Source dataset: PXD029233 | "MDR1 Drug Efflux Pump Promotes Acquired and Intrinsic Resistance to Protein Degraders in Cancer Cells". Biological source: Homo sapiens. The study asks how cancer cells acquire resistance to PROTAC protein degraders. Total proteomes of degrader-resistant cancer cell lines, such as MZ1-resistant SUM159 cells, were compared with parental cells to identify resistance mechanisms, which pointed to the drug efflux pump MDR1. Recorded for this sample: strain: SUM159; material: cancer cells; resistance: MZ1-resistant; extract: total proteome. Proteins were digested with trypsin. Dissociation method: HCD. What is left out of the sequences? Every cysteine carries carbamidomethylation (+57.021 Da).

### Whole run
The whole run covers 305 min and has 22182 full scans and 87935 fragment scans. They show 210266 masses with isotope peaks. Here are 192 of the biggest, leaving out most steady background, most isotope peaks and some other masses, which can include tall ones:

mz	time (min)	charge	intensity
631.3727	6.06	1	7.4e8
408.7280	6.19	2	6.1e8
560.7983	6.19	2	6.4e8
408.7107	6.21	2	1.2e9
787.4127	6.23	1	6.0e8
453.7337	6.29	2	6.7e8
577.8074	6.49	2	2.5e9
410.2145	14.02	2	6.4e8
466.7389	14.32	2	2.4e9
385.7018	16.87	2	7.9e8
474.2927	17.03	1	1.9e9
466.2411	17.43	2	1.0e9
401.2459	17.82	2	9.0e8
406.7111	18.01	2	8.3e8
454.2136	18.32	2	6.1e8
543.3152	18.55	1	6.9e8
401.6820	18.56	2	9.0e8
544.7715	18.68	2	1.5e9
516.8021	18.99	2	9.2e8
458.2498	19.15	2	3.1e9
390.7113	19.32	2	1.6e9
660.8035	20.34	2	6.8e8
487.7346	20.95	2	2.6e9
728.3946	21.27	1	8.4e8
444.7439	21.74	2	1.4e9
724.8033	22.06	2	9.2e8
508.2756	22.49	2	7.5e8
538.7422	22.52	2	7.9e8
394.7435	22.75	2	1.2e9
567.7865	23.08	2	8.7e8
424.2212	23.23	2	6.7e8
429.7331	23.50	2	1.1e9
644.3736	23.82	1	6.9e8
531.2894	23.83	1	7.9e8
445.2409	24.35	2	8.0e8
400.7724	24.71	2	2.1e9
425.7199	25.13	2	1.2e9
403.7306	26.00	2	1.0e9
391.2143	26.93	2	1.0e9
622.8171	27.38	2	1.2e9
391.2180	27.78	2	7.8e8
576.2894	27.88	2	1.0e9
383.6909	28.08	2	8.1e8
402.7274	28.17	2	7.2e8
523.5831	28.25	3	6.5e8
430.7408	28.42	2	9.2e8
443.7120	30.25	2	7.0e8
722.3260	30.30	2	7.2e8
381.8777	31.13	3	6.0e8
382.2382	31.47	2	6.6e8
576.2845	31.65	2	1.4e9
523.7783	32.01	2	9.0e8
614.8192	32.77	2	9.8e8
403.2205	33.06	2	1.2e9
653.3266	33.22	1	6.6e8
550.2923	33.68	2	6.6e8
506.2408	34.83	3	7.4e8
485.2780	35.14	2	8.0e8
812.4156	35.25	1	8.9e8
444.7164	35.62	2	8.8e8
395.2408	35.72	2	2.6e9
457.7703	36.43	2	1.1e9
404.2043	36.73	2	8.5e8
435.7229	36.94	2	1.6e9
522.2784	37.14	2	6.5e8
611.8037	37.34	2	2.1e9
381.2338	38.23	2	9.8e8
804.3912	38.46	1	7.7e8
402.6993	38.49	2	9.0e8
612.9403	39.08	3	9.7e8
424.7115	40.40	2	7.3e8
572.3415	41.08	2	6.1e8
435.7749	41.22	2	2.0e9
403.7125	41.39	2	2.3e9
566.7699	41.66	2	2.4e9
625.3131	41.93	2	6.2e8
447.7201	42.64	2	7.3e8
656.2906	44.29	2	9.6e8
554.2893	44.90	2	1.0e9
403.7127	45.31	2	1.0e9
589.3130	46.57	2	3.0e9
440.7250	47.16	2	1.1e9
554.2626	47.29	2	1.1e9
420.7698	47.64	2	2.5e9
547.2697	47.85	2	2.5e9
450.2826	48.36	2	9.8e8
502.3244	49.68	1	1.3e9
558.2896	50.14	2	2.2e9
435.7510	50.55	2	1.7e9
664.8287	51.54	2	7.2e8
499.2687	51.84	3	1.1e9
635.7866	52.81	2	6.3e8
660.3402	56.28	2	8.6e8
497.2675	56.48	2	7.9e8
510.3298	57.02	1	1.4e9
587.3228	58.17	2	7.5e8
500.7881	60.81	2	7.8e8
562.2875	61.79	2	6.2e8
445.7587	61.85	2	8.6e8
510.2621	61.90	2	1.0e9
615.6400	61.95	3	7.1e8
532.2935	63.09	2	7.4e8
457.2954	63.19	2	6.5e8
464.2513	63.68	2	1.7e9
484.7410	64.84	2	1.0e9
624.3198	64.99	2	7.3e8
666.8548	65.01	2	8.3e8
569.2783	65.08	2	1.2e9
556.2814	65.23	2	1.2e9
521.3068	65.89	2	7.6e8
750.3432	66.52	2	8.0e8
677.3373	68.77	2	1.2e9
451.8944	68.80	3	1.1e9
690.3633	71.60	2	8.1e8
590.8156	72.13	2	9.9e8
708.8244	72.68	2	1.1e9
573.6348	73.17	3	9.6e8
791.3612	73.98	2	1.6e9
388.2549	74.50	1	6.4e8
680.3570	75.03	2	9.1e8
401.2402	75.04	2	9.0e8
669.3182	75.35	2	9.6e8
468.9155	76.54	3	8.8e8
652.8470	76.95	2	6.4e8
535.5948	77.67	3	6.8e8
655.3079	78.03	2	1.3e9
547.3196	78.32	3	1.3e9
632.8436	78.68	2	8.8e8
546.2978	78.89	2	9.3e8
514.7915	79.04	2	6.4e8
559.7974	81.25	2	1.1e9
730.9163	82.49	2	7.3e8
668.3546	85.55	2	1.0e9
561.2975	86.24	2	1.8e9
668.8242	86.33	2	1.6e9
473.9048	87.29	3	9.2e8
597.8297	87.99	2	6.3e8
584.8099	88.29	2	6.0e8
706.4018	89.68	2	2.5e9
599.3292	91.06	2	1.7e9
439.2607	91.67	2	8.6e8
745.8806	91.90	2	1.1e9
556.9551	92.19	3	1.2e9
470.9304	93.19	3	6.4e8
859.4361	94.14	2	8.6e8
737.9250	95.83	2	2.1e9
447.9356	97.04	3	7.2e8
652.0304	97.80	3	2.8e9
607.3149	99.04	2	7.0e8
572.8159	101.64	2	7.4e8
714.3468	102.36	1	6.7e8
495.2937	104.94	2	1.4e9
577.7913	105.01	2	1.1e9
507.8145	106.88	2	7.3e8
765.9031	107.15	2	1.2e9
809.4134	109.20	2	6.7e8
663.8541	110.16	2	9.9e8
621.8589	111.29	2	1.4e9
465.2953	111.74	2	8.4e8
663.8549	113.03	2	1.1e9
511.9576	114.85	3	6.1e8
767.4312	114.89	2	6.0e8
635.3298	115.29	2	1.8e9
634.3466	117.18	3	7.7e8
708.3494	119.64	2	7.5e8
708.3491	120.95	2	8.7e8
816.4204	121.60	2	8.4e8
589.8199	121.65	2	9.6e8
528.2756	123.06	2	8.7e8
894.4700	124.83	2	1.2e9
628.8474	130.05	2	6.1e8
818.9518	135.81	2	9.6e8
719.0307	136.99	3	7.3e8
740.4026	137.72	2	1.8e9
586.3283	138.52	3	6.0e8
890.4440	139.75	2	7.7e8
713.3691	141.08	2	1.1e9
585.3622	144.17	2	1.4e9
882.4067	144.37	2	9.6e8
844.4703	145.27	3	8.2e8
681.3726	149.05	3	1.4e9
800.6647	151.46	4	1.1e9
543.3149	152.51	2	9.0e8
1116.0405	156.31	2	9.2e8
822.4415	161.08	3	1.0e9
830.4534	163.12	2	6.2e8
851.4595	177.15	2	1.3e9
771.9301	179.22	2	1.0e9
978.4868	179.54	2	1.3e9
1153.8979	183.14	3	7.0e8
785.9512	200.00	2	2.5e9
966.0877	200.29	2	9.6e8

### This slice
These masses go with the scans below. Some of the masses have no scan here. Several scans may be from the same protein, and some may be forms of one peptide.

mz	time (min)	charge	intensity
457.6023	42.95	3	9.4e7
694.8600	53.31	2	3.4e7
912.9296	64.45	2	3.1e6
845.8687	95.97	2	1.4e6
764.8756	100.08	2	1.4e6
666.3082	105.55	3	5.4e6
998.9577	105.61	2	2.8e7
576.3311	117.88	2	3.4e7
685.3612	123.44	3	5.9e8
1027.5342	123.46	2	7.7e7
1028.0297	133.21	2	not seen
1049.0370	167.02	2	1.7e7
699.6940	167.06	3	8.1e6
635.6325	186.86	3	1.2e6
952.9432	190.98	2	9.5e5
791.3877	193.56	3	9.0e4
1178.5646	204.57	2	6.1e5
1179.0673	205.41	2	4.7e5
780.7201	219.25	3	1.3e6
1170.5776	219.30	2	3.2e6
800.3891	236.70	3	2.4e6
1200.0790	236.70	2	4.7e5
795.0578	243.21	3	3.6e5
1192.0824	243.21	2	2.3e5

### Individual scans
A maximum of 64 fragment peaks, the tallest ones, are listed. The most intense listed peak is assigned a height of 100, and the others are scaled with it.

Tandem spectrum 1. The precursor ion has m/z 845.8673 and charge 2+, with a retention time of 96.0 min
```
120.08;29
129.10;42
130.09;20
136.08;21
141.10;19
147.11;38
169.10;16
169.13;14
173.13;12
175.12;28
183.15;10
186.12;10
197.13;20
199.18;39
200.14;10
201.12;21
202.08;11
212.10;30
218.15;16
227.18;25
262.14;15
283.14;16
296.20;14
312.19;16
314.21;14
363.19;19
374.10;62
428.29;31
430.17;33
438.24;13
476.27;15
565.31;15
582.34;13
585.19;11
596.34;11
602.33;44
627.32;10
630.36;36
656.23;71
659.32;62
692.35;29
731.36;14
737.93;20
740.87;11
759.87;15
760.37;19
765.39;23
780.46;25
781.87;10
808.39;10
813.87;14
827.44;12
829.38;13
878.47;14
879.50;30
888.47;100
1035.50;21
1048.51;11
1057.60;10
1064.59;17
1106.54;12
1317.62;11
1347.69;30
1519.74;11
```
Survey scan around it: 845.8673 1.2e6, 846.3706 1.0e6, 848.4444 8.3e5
Best match: (pyro)-QDM(ox)PNAM(ox)PVSELTDK
Assignment confidence: very high
Runners-up: -
Explained peaks: 147.11 [y1] | 262.14 [y2] | 363.19 [y3] | 476.27 [y4] | 692.35 [y6] | 888.47 [y8] | 1035.50 [y9] | 1106.54 [y10] | 1317.62 [y12] | 659.32 [y12^2] | 374.10 [b3] | 585.19 [b5] | 656.23 [b6] | 129.10 [y1-18] | 130.09 [y1-17] | 627.32 [y12-64^2] | 813.87 [p-64^2] | 283.14 [internal PNA] | 430.17 [internal M(ox)PNA]

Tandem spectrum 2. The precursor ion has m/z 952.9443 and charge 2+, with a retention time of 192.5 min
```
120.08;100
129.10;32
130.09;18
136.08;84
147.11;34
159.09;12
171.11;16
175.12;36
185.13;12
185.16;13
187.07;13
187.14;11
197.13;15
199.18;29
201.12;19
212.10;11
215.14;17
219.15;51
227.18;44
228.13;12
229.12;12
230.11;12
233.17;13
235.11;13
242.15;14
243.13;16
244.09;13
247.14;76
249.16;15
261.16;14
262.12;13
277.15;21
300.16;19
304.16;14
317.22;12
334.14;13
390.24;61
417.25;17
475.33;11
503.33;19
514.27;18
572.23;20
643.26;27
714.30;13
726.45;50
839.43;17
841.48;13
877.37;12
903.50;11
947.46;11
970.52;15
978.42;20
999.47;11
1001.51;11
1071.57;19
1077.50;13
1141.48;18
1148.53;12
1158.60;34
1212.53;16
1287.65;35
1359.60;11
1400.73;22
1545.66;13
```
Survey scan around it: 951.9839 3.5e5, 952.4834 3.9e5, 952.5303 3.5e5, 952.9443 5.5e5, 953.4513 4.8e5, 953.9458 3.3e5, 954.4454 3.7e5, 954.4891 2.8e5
Best match: VFIGEFAYTYAAM(ox)YDK
Assignment confidence: very high
Runners-up: -
Explained peaks: 147.11 [y1] | 572.23 [y4] | 714.30 [y6] | 877.37 [y7] | 978.42 [y8] | 1141.48 [y9] | 1212.53 [y10] | 1359.60 [y11] | 1545.66 [y13] | 247.14 [b2] | 417.25 [b4] | 129.10 [y1-18] | 130.09 [y1-17] | 1148.53 [y10-64] | 219.15 [a2] | 300.16 [internal IGE] | 334.14 [internal GEF] | 120.08 [Imm-F] | 136.08 [Imm-Y]

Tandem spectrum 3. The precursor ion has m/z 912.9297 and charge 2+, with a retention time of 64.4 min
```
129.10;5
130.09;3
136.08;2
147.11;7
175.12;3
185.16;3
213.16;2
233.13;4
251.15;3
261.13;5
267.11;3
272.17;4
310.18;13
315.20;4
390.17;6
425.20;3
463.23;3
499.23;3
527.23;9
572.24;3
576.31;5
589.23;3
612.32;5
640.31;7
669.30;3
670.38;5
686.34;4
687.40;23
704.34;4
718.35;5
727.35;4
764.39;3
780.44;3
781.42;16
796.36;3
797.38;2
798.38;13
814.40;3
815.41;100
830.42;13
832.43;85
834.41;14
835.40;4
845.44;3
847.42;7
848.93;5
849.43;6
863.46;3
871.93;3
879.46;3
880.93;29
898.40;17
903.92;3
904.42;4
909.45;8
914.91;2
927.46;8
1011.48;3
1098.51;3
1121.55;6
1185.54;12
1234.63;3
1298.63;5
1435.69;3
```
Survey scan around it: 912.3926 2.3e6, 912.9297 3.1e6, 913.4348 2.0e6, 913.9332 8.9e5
Best match: DPPAGAAASPSPPLSSCSR
Assignment confidence: very low
Runners-up: AACPVLCSGNGQYSKGR [very low]
More than one sequence is compatible with the scan.
Explained peaks (first sequence): 175.12 [y1] | 835.40 [b10] | 798.38 [y17-17^2] | 1098.51 [b13-18] | 1298.63 [b15-18] | 903.92 [p-18^2] | 904.42 [p-17^2]

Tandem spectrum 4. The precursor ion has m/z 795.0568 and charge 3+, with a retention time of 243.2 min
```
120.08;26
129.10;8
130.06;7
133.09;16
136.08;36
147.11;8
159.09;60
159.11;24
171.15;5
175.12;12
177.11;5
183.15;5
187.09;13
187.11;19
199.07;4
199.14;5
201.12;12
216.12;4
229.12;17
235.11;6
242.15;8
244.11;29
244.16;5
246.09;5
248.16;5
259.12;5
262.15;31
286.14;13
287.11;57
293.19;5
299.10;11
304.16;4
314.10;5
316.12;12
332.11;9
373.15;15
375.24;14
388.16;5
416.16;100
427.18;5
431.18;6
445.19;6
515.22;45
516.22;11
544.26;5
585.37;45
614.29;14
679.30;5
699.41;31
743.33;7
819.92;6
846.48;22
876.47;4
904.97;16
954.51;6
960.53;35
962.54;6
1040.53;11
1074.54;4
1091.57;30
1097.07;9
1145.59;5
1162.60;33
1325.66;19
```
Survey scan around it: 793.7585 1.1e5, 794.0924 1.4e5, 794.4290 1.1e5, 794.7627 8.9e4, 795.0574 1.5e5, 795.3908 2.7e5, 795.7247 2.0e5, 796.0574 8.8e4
Best match: (carb)-GWEVVESDLYAMNFNPIISR
Assignment confidence: high
Runners-up: -
Explained peaks: 175.12 [y1] | 262.15 [y2] | 375.24 [y3] | 585.37 [y5] | 293.19 [y5^2] | 699.41 [y6] | 846.48 [y7] | 960.53 [y8] | 1091.57 [y9] | 1162.60 [y10] | 1325.66 [y11] | 287.11 [b2] | 416.16 [b3] | 515.22 [b4] | 614.29 [b5] | 743.33 [b6] | 1074.54 [y9-17] | 1145.59 [y10-17] | 259.12 [a2] | 388.16 [a3] | 171.15 [internal VV-28] | 199.14 [internal VV] | 201.12 [internal IS] | 229.12 [internal EV] | 235.11 [internal YA] | 246.09 [internal MN] | 314.10 [internal ESD-18] | 332.11 [internal ESD] | 431.18 [internal VESD] | 445.19 [internal ESDL] | 120.08 [Imm-F] | 136.08 [Imm-Y] | 159.09 [Imm-W]

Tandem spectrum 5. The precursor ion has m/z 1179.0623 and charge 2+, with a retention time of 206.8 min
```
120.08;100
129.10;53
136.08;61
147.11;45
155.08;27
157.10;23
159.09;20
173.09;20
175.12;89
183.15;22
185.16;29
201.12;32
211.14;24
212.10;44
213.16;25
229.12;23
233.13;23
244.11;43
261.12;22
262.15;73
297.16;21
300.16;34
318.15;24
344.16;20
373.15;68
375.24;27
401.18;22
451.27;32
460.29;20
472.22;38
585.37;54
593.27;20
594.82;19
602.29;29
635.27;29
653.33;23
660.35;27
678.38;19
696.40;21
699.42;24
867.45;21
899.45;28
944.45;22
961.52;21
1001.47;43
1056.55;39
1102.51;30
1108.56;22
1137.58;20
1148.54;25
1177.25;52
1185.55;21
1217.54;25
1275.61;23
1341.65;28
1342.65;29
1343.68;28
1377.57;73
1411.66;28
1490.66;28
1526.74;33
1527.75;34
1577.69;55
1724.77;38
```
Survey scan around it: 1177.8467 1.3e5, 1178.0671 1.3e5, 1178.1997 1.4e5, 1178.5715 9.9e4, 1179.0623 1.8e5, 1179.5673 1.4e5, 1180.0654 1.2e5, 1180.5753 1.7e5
Relative to scan 4, this peptide measures about 26.04 Da lighter. Shared peaks include scan 4's y1, y2, y3, y5 and y6.
Best match: GWEVVESDLYAM(ox)N(deam)FNPIISR
Assignment confidence: high
Runners-up: GWEVVESDLYAM(ox)NFN(deam)PIISR [very low]
These differ only in where the modification sits.
Explained peaks (first sequence): 175.12 [y1] | 262.15 [y2] | 375.24 [y3] | 585.37 [y5] | 699.42 [y6] | 961.52 [y8] | 1108.56 [y9] | 1342.65 [y11] | 244.11 [b2] | 373.15 [b3] | 472.22 [b4] | 120.08 [Imm-F] | 136.08 [Imm-Y] | 159.09 [Imm-W]

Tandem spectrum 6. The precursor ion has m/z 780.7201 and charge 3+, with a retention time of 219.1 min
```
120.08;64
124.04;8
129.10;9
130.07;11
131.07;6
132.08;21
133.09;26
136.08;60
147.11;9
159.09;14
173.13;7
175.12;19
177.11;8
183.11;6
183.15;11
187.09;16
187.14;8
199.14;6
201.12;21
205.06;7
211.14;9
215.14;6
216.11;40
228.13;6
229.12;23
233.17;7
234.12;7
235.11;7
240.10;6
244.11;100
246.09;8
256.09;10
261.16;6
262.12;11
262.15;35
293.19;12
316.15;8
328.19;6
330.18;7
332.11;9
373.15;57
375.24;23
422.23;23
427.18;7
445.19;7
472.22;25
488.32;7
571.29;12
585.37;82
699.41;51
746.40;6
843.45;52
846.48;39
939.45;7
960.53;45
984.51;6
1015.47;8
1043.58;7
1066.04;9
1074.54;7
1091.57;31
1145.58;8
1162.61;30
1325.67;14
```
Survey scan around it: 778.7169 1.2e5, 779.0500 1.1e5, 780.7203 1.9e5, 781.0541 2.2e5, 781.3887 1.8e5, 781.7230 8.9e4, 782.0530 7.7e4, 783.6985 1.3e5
Against scan 4, this peptide measures about 43.01 Da lighter. The peaks in common include that scan's y5, y5^2, y6, y7, y8, y9, y10 and y11. Moved by the same mass: that scan's b2 to 244.11, b3 to 373.15, b4 to 472.22, b5 to 571.29.
Best match: GWEVVESDLYAMNFNPIISR
Assignment confidence: very high
Runners-up: -
Explained peaks: 175.12 [y1] | 262.15 [y2] | 375.24 [y3] | 488.32 [y4] | 585.37 [y5] | 293.19 [y5^2] | 699.41 [y6] | 846.48 [y7] | 960.53 [y8] | 1091.57 [y9] | 1162.61 [y10] | 1325.67 [y11] | 244.11 [b2] | 373.15 [b3] | 472.22 [b4] | 571.29 [b5] | 1015.47 [b9] | 1074.54 [y9-17] | 1145.58 [y10-17] | 216.11 [a2] | 173.13 [internal IS-28] | 183.11 [internal IS-18] | 183.15 [internal PI-28] | 199.14 [internal VV] | 201.12 [internal IS] | 211.14 [internal PI] | 229.12 [internal EV] | 234.12 [internal NF-28] | 235.11 [internal YA] | 246.09 [internal MN] | 262.12 [internal NF] | 328.19 [internal EVV] | 332.11 [internal ESD] | 445.19 [internal ESDL] | 120.08 [Imm-F] | 136.08 [Imm-Y] | 159.09 [Imm-W]

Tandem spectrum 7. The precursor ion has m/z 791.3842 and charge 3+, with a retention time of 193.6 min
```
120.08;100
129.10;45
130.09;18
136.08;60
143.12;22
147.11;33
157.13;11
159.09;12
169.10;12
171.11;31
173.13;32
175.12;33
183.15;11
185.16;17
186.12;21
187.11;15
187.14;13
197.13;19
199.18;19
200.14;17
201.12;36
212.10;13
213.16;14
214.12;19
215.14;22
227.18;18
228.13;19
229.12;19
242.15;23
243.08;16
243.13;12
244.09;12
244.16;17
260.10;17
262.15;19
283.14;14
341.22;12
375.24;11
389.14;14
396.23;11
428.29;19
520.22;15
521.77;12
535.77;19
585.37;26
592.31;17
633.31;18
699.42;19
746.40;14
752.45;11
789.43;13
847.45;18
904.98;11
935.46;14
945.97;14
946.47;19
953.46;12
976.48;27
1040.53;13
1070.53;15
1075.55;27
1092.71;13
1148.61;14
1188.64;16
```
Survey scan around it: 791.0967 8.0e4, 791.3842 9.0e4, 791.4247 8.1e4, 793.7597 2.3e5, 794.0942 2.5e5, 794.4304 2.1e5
Best match: GW(ox)EVVESDLYAM(ox)NFNPIISR
Assignment confidence: low
Runners-up: -
Explained peaks: 175.12 [y1] | 262.15 [y2] | 375.24 [y3] | 585.37 [y5] | 699.42 [y6] | 260.10 [b2] | 389.14 [b3] | 120.08 [Imm-F] | 136.08 [Imm-Y] | 159.09 [Imm-W]

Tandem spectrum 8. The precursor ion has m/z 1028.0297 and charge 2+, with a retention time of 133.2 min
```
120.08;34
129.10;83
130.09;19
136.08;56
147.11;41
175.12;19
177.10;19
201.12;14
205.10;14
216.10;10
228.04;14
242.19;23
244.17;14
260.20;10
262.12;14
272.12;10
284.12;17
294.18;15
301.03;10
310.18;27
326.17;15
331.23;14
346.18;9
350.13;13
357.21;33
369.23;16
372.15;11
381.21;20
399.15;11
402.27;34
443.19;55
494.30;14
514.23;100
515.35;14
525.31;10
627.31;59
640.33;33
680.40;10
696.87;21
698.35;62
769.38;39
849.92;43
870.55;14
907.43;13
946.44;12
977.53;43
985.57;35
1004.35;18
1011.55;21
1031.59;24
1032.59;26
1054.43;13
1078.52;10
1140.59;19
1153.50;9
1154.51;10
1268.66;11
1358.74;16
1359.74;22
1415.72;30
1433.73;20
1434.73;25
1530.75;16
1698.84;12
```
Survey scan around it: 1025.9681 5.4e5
Best match: LKDPAN(deam)FQYPAESVLAYK
Assignment confidence: very high
Runners-up: -
Explained peaks: 147.11 [y1] | 310.18 [y2] | 381.21 [y3] | 494.30 [y4] | 680.40 [y6] | 977.53 [y9] | 1140.59 [y10] | 1268.66 [y11] | 1415.72 [y12] | 1530.75 [y13] | 1698.84 [y15] | 849.92 [y15^2] | 907.43 [y16^2] | 242.19 [b2] | 357.21 [b3] | 525.31 [b5] | 640.33 [b6] | 1078.52 [b9] | 129.10 [y1-18] | 130.09 [y1-17] | 769.38 [b7-18] | 284.12 [internal DPA] | 399.15 [internal DPAN(deam)] | 120.08 [Imm-F] | 136.08 [Imm-Y]

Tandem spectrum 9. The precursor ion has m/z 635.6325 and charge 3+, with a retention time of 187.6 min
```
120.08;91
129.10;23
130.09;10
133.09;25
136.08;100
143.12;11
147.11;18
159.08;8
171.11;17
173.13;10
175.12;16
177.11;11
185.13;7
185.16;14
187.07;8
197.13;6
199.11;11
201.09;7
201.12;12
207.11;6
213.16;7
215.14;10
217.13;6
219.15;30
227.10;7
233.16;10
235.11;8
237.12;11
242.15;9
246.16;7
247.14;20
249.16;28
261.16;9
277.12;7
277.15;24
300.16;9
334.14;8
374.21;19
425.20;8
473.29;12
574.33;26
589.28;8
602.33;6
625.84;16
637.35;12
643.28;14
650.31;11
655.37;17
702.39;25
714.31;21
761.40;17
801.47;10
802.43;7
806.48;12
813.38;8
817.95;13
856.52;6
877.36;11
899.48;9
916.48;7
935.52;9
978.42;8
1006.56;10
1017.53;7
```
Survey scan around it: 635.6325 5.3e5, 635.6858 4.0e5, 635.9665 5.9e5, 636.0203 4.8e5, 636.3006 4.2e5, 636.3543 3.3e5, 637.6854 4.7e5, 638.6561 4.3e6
The same neutral mass as scan 2, at another charge, but 5 min earlier. Recurring here: that scan's b2, y1, y6 and y8.
Best match: VFIGEFAYTYAAM(ox)YDK
Assignment confidence: high
Runners-up: -
Explained peaks: 147.11 [y1] | 425.20 [y3] | 643.28 [y5] | 714.31 [y6] | 978.42 [y8] | 247.14 [b2] | 129.10 [y1-18] | 130.09 [y1-17] | 650.31 [y6-64] | 813.38 [y7-64] | 219.15 [a2] | 300.16 [internal IGE] | 334.14 [internal GEF] | 120.08 [Imm-F] | 136.08 [Imm-Y]
Likely also present: TPETLLPFAEAEAFLKK (3+, m/z 635.69): 199.11 [b2] | 655.37 [b6] | 806.48 [y7] | 899.48 [b8] | 935.52 [y8] | 1006.56 [y9]

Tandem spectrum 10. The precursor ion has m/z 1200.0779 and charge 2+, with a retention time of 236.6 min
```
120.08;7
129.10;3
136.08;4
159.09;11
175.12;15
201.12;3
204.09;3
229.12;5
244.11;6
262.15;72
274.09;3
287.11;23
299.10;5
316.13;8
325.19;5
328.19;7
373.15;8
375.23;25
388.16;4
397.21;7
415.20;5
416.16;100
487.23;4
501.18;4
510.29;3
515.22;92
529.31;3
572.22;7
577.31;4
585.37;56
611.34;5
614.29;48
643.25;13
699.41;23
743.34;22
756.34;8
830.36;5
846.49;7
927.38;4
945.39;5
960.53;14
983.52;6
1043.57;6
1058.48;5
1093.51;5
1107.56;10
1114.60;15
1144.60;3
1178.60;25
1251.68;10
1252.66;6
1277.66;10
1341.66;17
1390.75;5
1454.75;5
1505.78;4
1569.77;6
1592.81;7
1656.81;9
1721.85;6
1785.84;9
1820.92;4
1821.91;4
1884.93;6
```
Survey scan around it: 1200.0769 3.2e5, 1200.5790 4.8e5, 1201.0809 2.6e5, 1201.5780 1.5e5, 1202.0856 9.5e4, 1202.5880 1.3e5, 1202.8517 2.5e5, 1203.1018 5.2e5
Against scan 4, the neutral mass is about 15.99 Da heavier. Shared peaks include scan 4's b5, b6, y1, y2, y3, y5, y6 and y8. Moved by the same mass: scan 4's y9 to 1107.56, y10 to 1178.60, y11 to 1341.66.
Best match: (carb)-GWEVVESDLYAM(ox)NFNPIISR
Assignment confidence: high
Runners-up: -
Explained peaks: 175.12 [y1] | 262.15 [y2] | 375.23 [y3] | 585.37 [y5] | 699.41 [y6] | 960.53 [y8] | 1107.56 [y9] | 1178.60 [y10] | 1341.66 [y11] | 1454.75 [y12] | 1569.77 [y13] | 1656.81 [y14] | 1785.84 [y15] | 1884.93 [y16] | 287.11 [b2] | 416.16 [b3] | 515.22 [b4] | 614.29 [b5] | 743.34 [b6] | 830.36 [b7] | 945.39 [b8] | 1058.48 [b9] | 1114.60 [y10-64] | 1277.66 [y11-64] | 1390.75 [y12-64] | 1505.78 [y13-64] | 1592.81 [y14-64] | 1721.85 [y15-64] | 1820.92 [y16-64] | 927.38 [b8-18] | 388.16 [a3] | 487.23 [a4] | 201.12 [internal IS] | 229.12 [internal EV] | 316.13 [internal WE] | 325.19 [internal NPI] | 328.19 [internal EVV] | 415.20 [internal WEV] | 120.08 [Imm-F] | 136.08 [Imm-Y] | 159.09 [Imm-W]

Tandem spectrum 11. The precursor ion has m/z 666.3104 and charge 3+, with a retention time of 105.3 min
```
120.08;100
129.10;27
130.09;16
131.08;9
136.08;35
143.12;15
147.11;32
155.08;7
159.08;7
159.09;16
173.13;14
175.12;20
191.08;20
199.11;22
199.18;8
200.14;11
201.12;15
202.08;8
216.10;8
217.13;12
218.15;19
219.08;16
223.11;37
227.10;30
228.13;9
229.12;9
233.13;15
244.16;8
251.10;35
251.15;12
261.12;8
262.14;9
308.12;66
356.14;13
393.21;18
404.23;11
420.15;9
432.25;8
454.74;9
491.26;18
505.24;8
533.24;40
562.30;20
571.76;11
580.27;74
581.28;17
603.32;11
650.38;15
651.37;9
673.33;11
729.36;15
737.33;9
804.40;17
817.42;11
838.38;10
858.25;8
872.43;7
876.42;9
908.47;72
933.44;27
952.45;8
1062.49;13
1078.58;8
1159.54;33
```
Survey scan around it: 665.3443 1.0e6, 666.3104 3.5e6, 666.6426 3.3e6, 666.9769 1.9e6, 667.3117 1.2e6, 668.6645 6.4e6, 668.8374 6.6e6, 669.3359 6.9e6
Best match: M(ox)ASNIFGTPEENQASWAK
Assignment confidence: very high
Runners-up: -
Explained peaks: 147.11 [y1] | 218.15 [y2] | 404.23 [y3] | 491.26 [y4] | 562.30 [y5] | 804.40 [y7] | 933.44 [y8] | 1062.49 [y9] | 1159.54 [y10] | 580.27 [y10^2] | 219.08 [b2] | 420.15 [b4] | 533.24 [b5] | 737.33 [b7] | 838.38 [b8] | 129.10 [y1-18] | 130.09 [y1-17] | 200.14 [y2-18] | 201.12 [y2-17] | 673.33 [y6-17] | 571.76 [y10-17^2] | 155.08 [b2-64] | 191.08 [a2] | 505.24 [a5] | 131.08 [internal AS-28] | 159.08 [internal AS] | 199.11 [internal TP] | 202.08 [internal SN] | 227.10 [internal PE] | 228.13 [internal NI] | 356.14 [internal PEE] | 120.08 [Imm-F] | 159.09 [Imm-W]

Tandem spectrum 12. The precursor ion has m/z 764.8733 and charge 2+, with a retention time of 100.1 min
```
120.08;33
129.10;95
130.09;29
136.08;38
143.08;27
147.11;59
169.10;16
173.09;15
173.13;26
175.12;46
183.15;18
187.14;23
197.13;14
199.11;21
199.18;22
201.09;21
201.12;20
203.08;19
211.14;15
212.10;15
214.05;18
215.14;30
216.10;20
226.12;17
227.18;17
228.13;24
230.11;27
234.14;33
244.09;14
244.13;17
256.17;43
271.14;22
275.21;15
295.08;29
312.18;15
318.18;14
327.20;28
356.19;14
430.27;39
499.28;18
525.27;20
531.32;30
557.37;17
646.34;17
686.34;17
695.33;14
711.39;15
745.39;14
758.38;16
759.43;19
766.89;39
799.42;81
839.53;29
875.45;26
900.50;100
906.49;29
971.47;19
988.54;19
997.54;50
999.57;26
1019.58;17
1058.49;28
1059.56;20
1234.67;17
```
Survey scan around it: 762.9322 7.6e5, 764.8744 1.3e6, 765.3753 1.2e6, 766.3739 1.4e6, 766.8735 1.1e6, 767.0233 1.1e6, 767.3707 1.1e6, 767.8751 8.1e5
Best match: M(ox)M(ox)SQLFLDTPVSK
Assignment confidence: very high
Runners-up: -
Explained peaks: 147.11 [y1] | 234.14 [y2] | 430.27 [y4] | 531.32 [y5] | 646.34 [y6] | 759.43 [y7] | 906.49 [y8] | 1019.58 [y9] | 1234.67 [y11] | 295.08 [b2] | 129.10 [y1-18] | 130.09 [y1-17] | 120.08 [Imm-F]

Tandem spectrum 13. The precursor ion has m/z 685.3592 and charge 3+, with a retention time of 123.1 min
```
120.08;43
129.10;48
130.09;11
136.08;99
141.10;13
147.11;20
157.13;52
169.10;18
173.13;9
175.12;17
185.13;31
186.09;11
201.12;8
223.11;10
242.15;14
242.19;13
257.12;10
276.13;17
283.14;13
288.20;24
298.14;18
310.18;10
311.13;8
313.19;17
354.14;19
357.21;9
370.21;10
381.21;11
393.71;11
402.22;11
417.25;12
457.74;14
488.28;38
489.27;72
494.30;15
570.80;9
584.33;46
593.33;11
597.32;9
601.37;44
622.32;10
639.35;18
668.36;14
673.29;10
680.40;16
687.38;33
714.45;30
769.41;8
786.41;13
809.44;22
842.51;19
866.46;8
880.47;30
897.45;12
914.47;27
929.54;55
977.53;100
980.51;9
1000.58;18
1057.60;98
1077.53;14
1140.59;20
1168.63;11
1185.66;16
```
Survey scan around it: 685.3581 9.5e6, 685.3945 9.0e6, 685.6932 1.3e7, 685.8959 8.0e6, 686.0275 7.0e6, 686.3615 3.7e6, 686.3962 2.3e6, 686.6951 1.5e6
Against scan 8, this peptide measures about 0.99 Da lighter. The peaks in common include that scan's b3, y1, y2, y3, y4, y6, y9 and y10. Shifted by that mass: that scan's b6 to 639.35, b9 to 1077.53.
Best match: LKDPANFQYPAESVLAYK
Assignment confidence: very high
Runners-up: -
Explained peaks: 147.11 [y1] | 310.18 [y2] | 381.21 [y3] | 494.30 [y4] | 680.40 [y6] | 809.44 [y7] | 880.47 [y8] | 977.53 [y9] | 489.27 [y9^2] | 1140.59 [y10] | 570.80 [y10^2] | 242.19 [b2] | 357.21 [b3] | 639.35 [b6] | 786.41 [b7] | 393.71 [b7^2] | 914.47 [b8] | 457.74 [b8^2] | 1077.53 [b9] | 129.10 [y1-18] | 130.09 [y1-17] | 622.32 [b6-17] | 897.45 [b8-17] | 141.10 [internal PA-28] | 157.13 [internal LA-28] | 169.10 [internal PA] | 185.13 [internal LA] | 186.09 [internal AN] | 276.13 [internal FQ] | 283.14 [internal PAN] | 298.14 [internal PAE] | 597.32 [internal PAESVL] | 120.08 [Imm-F] | 136.08 [Imm-Y]

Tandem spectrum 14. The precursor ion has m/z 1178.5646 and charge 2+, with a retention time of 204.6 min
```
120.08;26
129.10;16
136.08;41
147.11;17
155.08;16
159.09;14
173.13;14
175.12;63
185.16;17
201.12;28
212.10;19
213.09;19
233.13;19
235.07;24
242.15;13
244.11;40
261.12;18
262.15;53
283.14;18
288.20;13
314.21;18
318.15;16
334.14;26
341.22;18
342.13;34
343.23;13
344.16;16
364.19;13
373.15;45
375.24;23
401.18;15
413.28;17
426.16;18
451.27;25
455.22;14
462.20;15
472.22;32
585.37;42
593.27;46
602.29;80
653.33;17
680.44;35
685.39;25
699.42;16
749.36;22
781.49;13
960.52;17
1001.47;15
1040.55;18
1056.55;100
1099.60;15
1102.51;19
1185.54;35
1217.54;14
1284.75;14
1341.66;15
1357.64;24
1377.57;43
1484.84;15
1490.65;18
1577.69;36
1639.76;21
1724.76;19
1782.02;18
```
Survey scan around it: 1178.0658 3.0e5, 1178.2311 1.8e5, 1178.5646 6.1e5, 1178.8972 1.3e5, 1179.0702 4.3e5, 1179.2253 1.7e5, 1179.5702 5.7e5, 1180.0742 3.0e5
Relative to scan 5, this peptide measures about 1.00 Da lighter. The peaks in common include scan 5's b2, b3, b4, y1, y2, y3, y5 and y6. Moved by the same mass: that scan's y8 to 960.52, y11 to 1341.66.
Best match: GWEVVESDLYAM(ox)NFNPIISR
Assignment confidence: high
Runners-up: -
Explained peaks: 175.12 [y1] | 262.15 [y2] | 375.24 [y3] | 585.37 [y5] | 699.42 [y6] | 960.52 [y8] | 1341.66 [y11] | 244.11 [b2] | 373.15 [b3] | 472.22 [b4] | 314.21 [internal IIS] | 120.08 [Imm-F] | 136.08 [Imm-Y] | 159.09 [Imm-W]
Likely also present: VLGPYTFSICDTSNFSDYIR (2+, m/z 1178.05): 288.20 [y2] | 451.27 [y3] | 653.33 [y5] | 1001.47 [y8] | 1102.51 [y9] | 1217.54 [y10] | 1377.57 [y11] | 1490.65 [y12] | 1577.69 [y13] | 1724.76 [y14]

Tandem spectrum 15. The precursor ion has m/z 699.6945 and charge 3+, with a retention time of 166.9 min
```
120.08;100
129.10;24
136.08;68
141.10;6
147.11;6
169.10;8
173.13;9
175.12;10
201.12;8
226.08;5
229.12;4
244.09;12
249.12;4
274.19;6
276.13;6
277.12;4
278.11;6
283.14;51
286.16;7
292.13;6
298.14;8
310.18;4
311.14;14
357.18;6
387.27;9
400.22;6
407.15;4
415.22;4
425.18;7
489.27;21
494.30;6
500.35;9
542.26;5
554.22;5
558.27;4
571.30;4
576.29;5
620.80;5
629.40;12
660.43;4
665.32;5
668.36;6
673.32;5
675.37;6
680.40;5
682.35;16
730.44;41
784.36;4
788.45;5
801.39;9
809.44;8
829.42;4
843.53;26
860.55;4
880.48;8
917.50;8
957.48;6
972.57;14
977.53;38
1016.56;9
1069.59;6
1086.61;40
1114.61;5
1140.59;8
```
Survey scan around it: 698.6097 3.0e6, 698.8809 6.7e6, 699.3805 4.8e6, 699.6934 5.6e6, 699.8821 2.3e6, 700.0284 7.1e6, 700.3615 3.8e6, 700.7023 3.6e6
Relative to scan 13, this peptide measures about 43.01 Da heavier. The peaks in common include scan 13's y2, y4, y6, y7, y8, y9, y9^2 and y10. Moved by the same mass, divided by the ion's charge: that scan's b3 to 400.22, b6 to 682.35, b7 to 829.42, b7^2 to 415.22, b8 to 957.48.
Best match: (carb)-LKDPANFQYPAESVLAYK
Assignment confidence: high
Runners-up: -
Explained peaks: 147.11 [y1] | 310.18 [y2] | 494.30 [y4] | 680.40 [y6] | 809.44 [y7] | 880.48 [y8] | 977.53 [y9] | 489.27 [y9^2] | 1140.59 [y10] | 400.22 [b3] | 682.35 [b6] | 829.42 [b7] | 415.22 [b7^2] | 957.48 [b8] | 665.32 [b6-17] | 129.10 [a1] | 141.10 [internal PA-28] | 169.10 [internal PA] | 276.13 [internal FQ] | 292.13 [internal QY] | 298.14 [internal PAE] | 558.27 [internal PANFQ] | 120.08 [Imm-F] | 136.08 [Imm-Y]

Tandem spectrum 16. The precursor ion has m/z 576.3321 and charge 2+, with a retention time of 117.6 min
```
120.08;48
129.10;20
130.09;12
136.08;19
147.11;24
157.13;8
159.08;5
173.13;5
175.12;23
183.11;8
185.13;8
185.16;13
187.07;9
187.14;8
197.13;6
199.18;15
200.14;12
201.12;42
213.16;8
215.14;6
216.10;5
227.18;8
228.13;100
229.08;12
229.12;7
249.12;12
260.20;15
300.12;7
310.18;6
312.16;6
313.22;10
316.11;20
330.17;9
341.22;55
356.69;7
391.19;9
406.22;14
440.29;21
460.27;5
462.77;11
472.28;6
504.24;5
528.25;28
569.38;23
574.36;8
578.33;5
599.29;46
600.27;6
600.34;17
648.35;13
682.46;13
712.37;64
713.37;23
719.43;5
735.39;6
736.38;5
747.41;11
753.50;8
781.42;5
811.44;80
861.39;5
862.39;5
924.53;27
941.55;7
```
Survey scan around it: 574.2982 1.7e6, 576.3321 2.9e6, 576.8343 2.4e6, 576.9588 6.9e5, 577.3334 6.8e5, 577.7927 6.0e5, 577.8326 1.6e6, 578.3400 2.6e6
Best match: (carb)-ALIVLAHSER
Assignment confidence: moderate
Runners-up: -
Explained peaks: 175.12 [y1] | 391.19 [y3] | 528.25 [y4] | 599.29 [y5] | 712.37 [y6] | 356.69 [y6^2] | 811.44 [y7] | 406.22 [y7^2] | 924.53 [y8] | 462.77 [y8^2] | 228.13 [b2] | 341.22 [b3] | 440.29 [b4] | 200.14 [a2] | 313.22 [a3] | 157.13 [internal LA-28] | 185.13 [internal LA] | 185.16 [internal IV-28] | 199.18 [internal LI-28] | 213.16 [internal IV] | 227.18 [internal LI]

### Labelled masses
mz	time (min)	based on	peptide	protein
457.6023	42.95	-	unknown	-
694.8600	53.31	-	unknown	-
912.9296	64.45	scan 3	DPPAGAAASPSPPLSSCSR (only a guess)	PKD2, if the peptide is right
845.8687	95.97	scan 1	(pyro)-QDM(ox)PNAM(ox)PVSELTDK	ARF5
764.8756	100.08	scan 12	M(ox)M(ox)SQLFLDTPVSK	PKD2
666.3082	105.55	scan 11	M(ox)ASNIFGTPEENQASWAK	JPT1
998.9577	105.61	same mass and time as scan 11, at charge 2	M(ox)ASNIFGTPEENQASWAK	JPT1
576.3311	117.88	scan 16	(carb)-ALIVLAHSER (uncertain)	NQO1, if the peptide is right
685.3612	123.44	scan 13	LKDPANFQYPAESVLAYK	NQO1
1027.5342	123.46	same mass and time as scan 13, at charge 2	LKDPANFQYPAESVLAYK	NQO1
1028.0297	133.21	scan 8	LKDPAN(deam)FQYPAESVLAYK	NQO1
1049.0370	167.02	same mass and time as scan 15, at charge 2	(carb)-LKDPANFQYPAESVLAYK	NQO1
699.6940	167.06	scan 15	(carb)-LKDPANFQYPAESVLAYK	NQO1
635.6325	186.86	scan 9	VFIGEFAYTYAAM(ox)YDK	NQO1
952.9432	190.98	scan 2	VFIGEFAYTYAAM(ox)YDK	NQO1
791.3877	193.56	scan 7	GW(ox)EVVESDLYAM(ox)NFNPIISR (only a guess)	NQO1, if the peptide is right
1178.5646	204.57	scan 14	GWEVVESDLYAM(ox)NFNPIISR	NQO1
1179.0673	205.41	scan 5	GWEVVESDLYAM(ox)N(deam)FNPIISR (site uncertain)	NQO1
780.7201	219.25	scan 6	GWEVVESDLYAMNFNPIISR	NQO1
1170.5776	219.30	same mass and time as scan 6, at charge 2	GWEVVESDLYAMNFNPIISR	NQO1
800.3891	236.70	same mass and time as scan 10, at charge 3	(carb)-GWEVVESDLYAM(ox)NFNPIISR	NQO1
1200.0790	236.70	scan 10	(carb)-GWEVVESDLYAM(ox)NFNPIISR	NQO1
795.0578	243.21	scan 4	(carb)-GWEVVESDLYAMNFNPIISR	NQO1
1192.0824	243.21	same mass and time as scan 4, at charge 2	(carb)-GWEVVESDLYAMNFNPIISR	NQO1

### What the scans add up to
- Scans 2, 4, 5, 6, 8, 9, 10, 13, 14 and 15: 3 peptides of NAD(P)H dehydrogenase [quinone] 1 (NQO1, P15559). These scans cover residues 34-53, 60-77 and 120-135 of its 274 residues. Scans 7 and 16 may belong here too.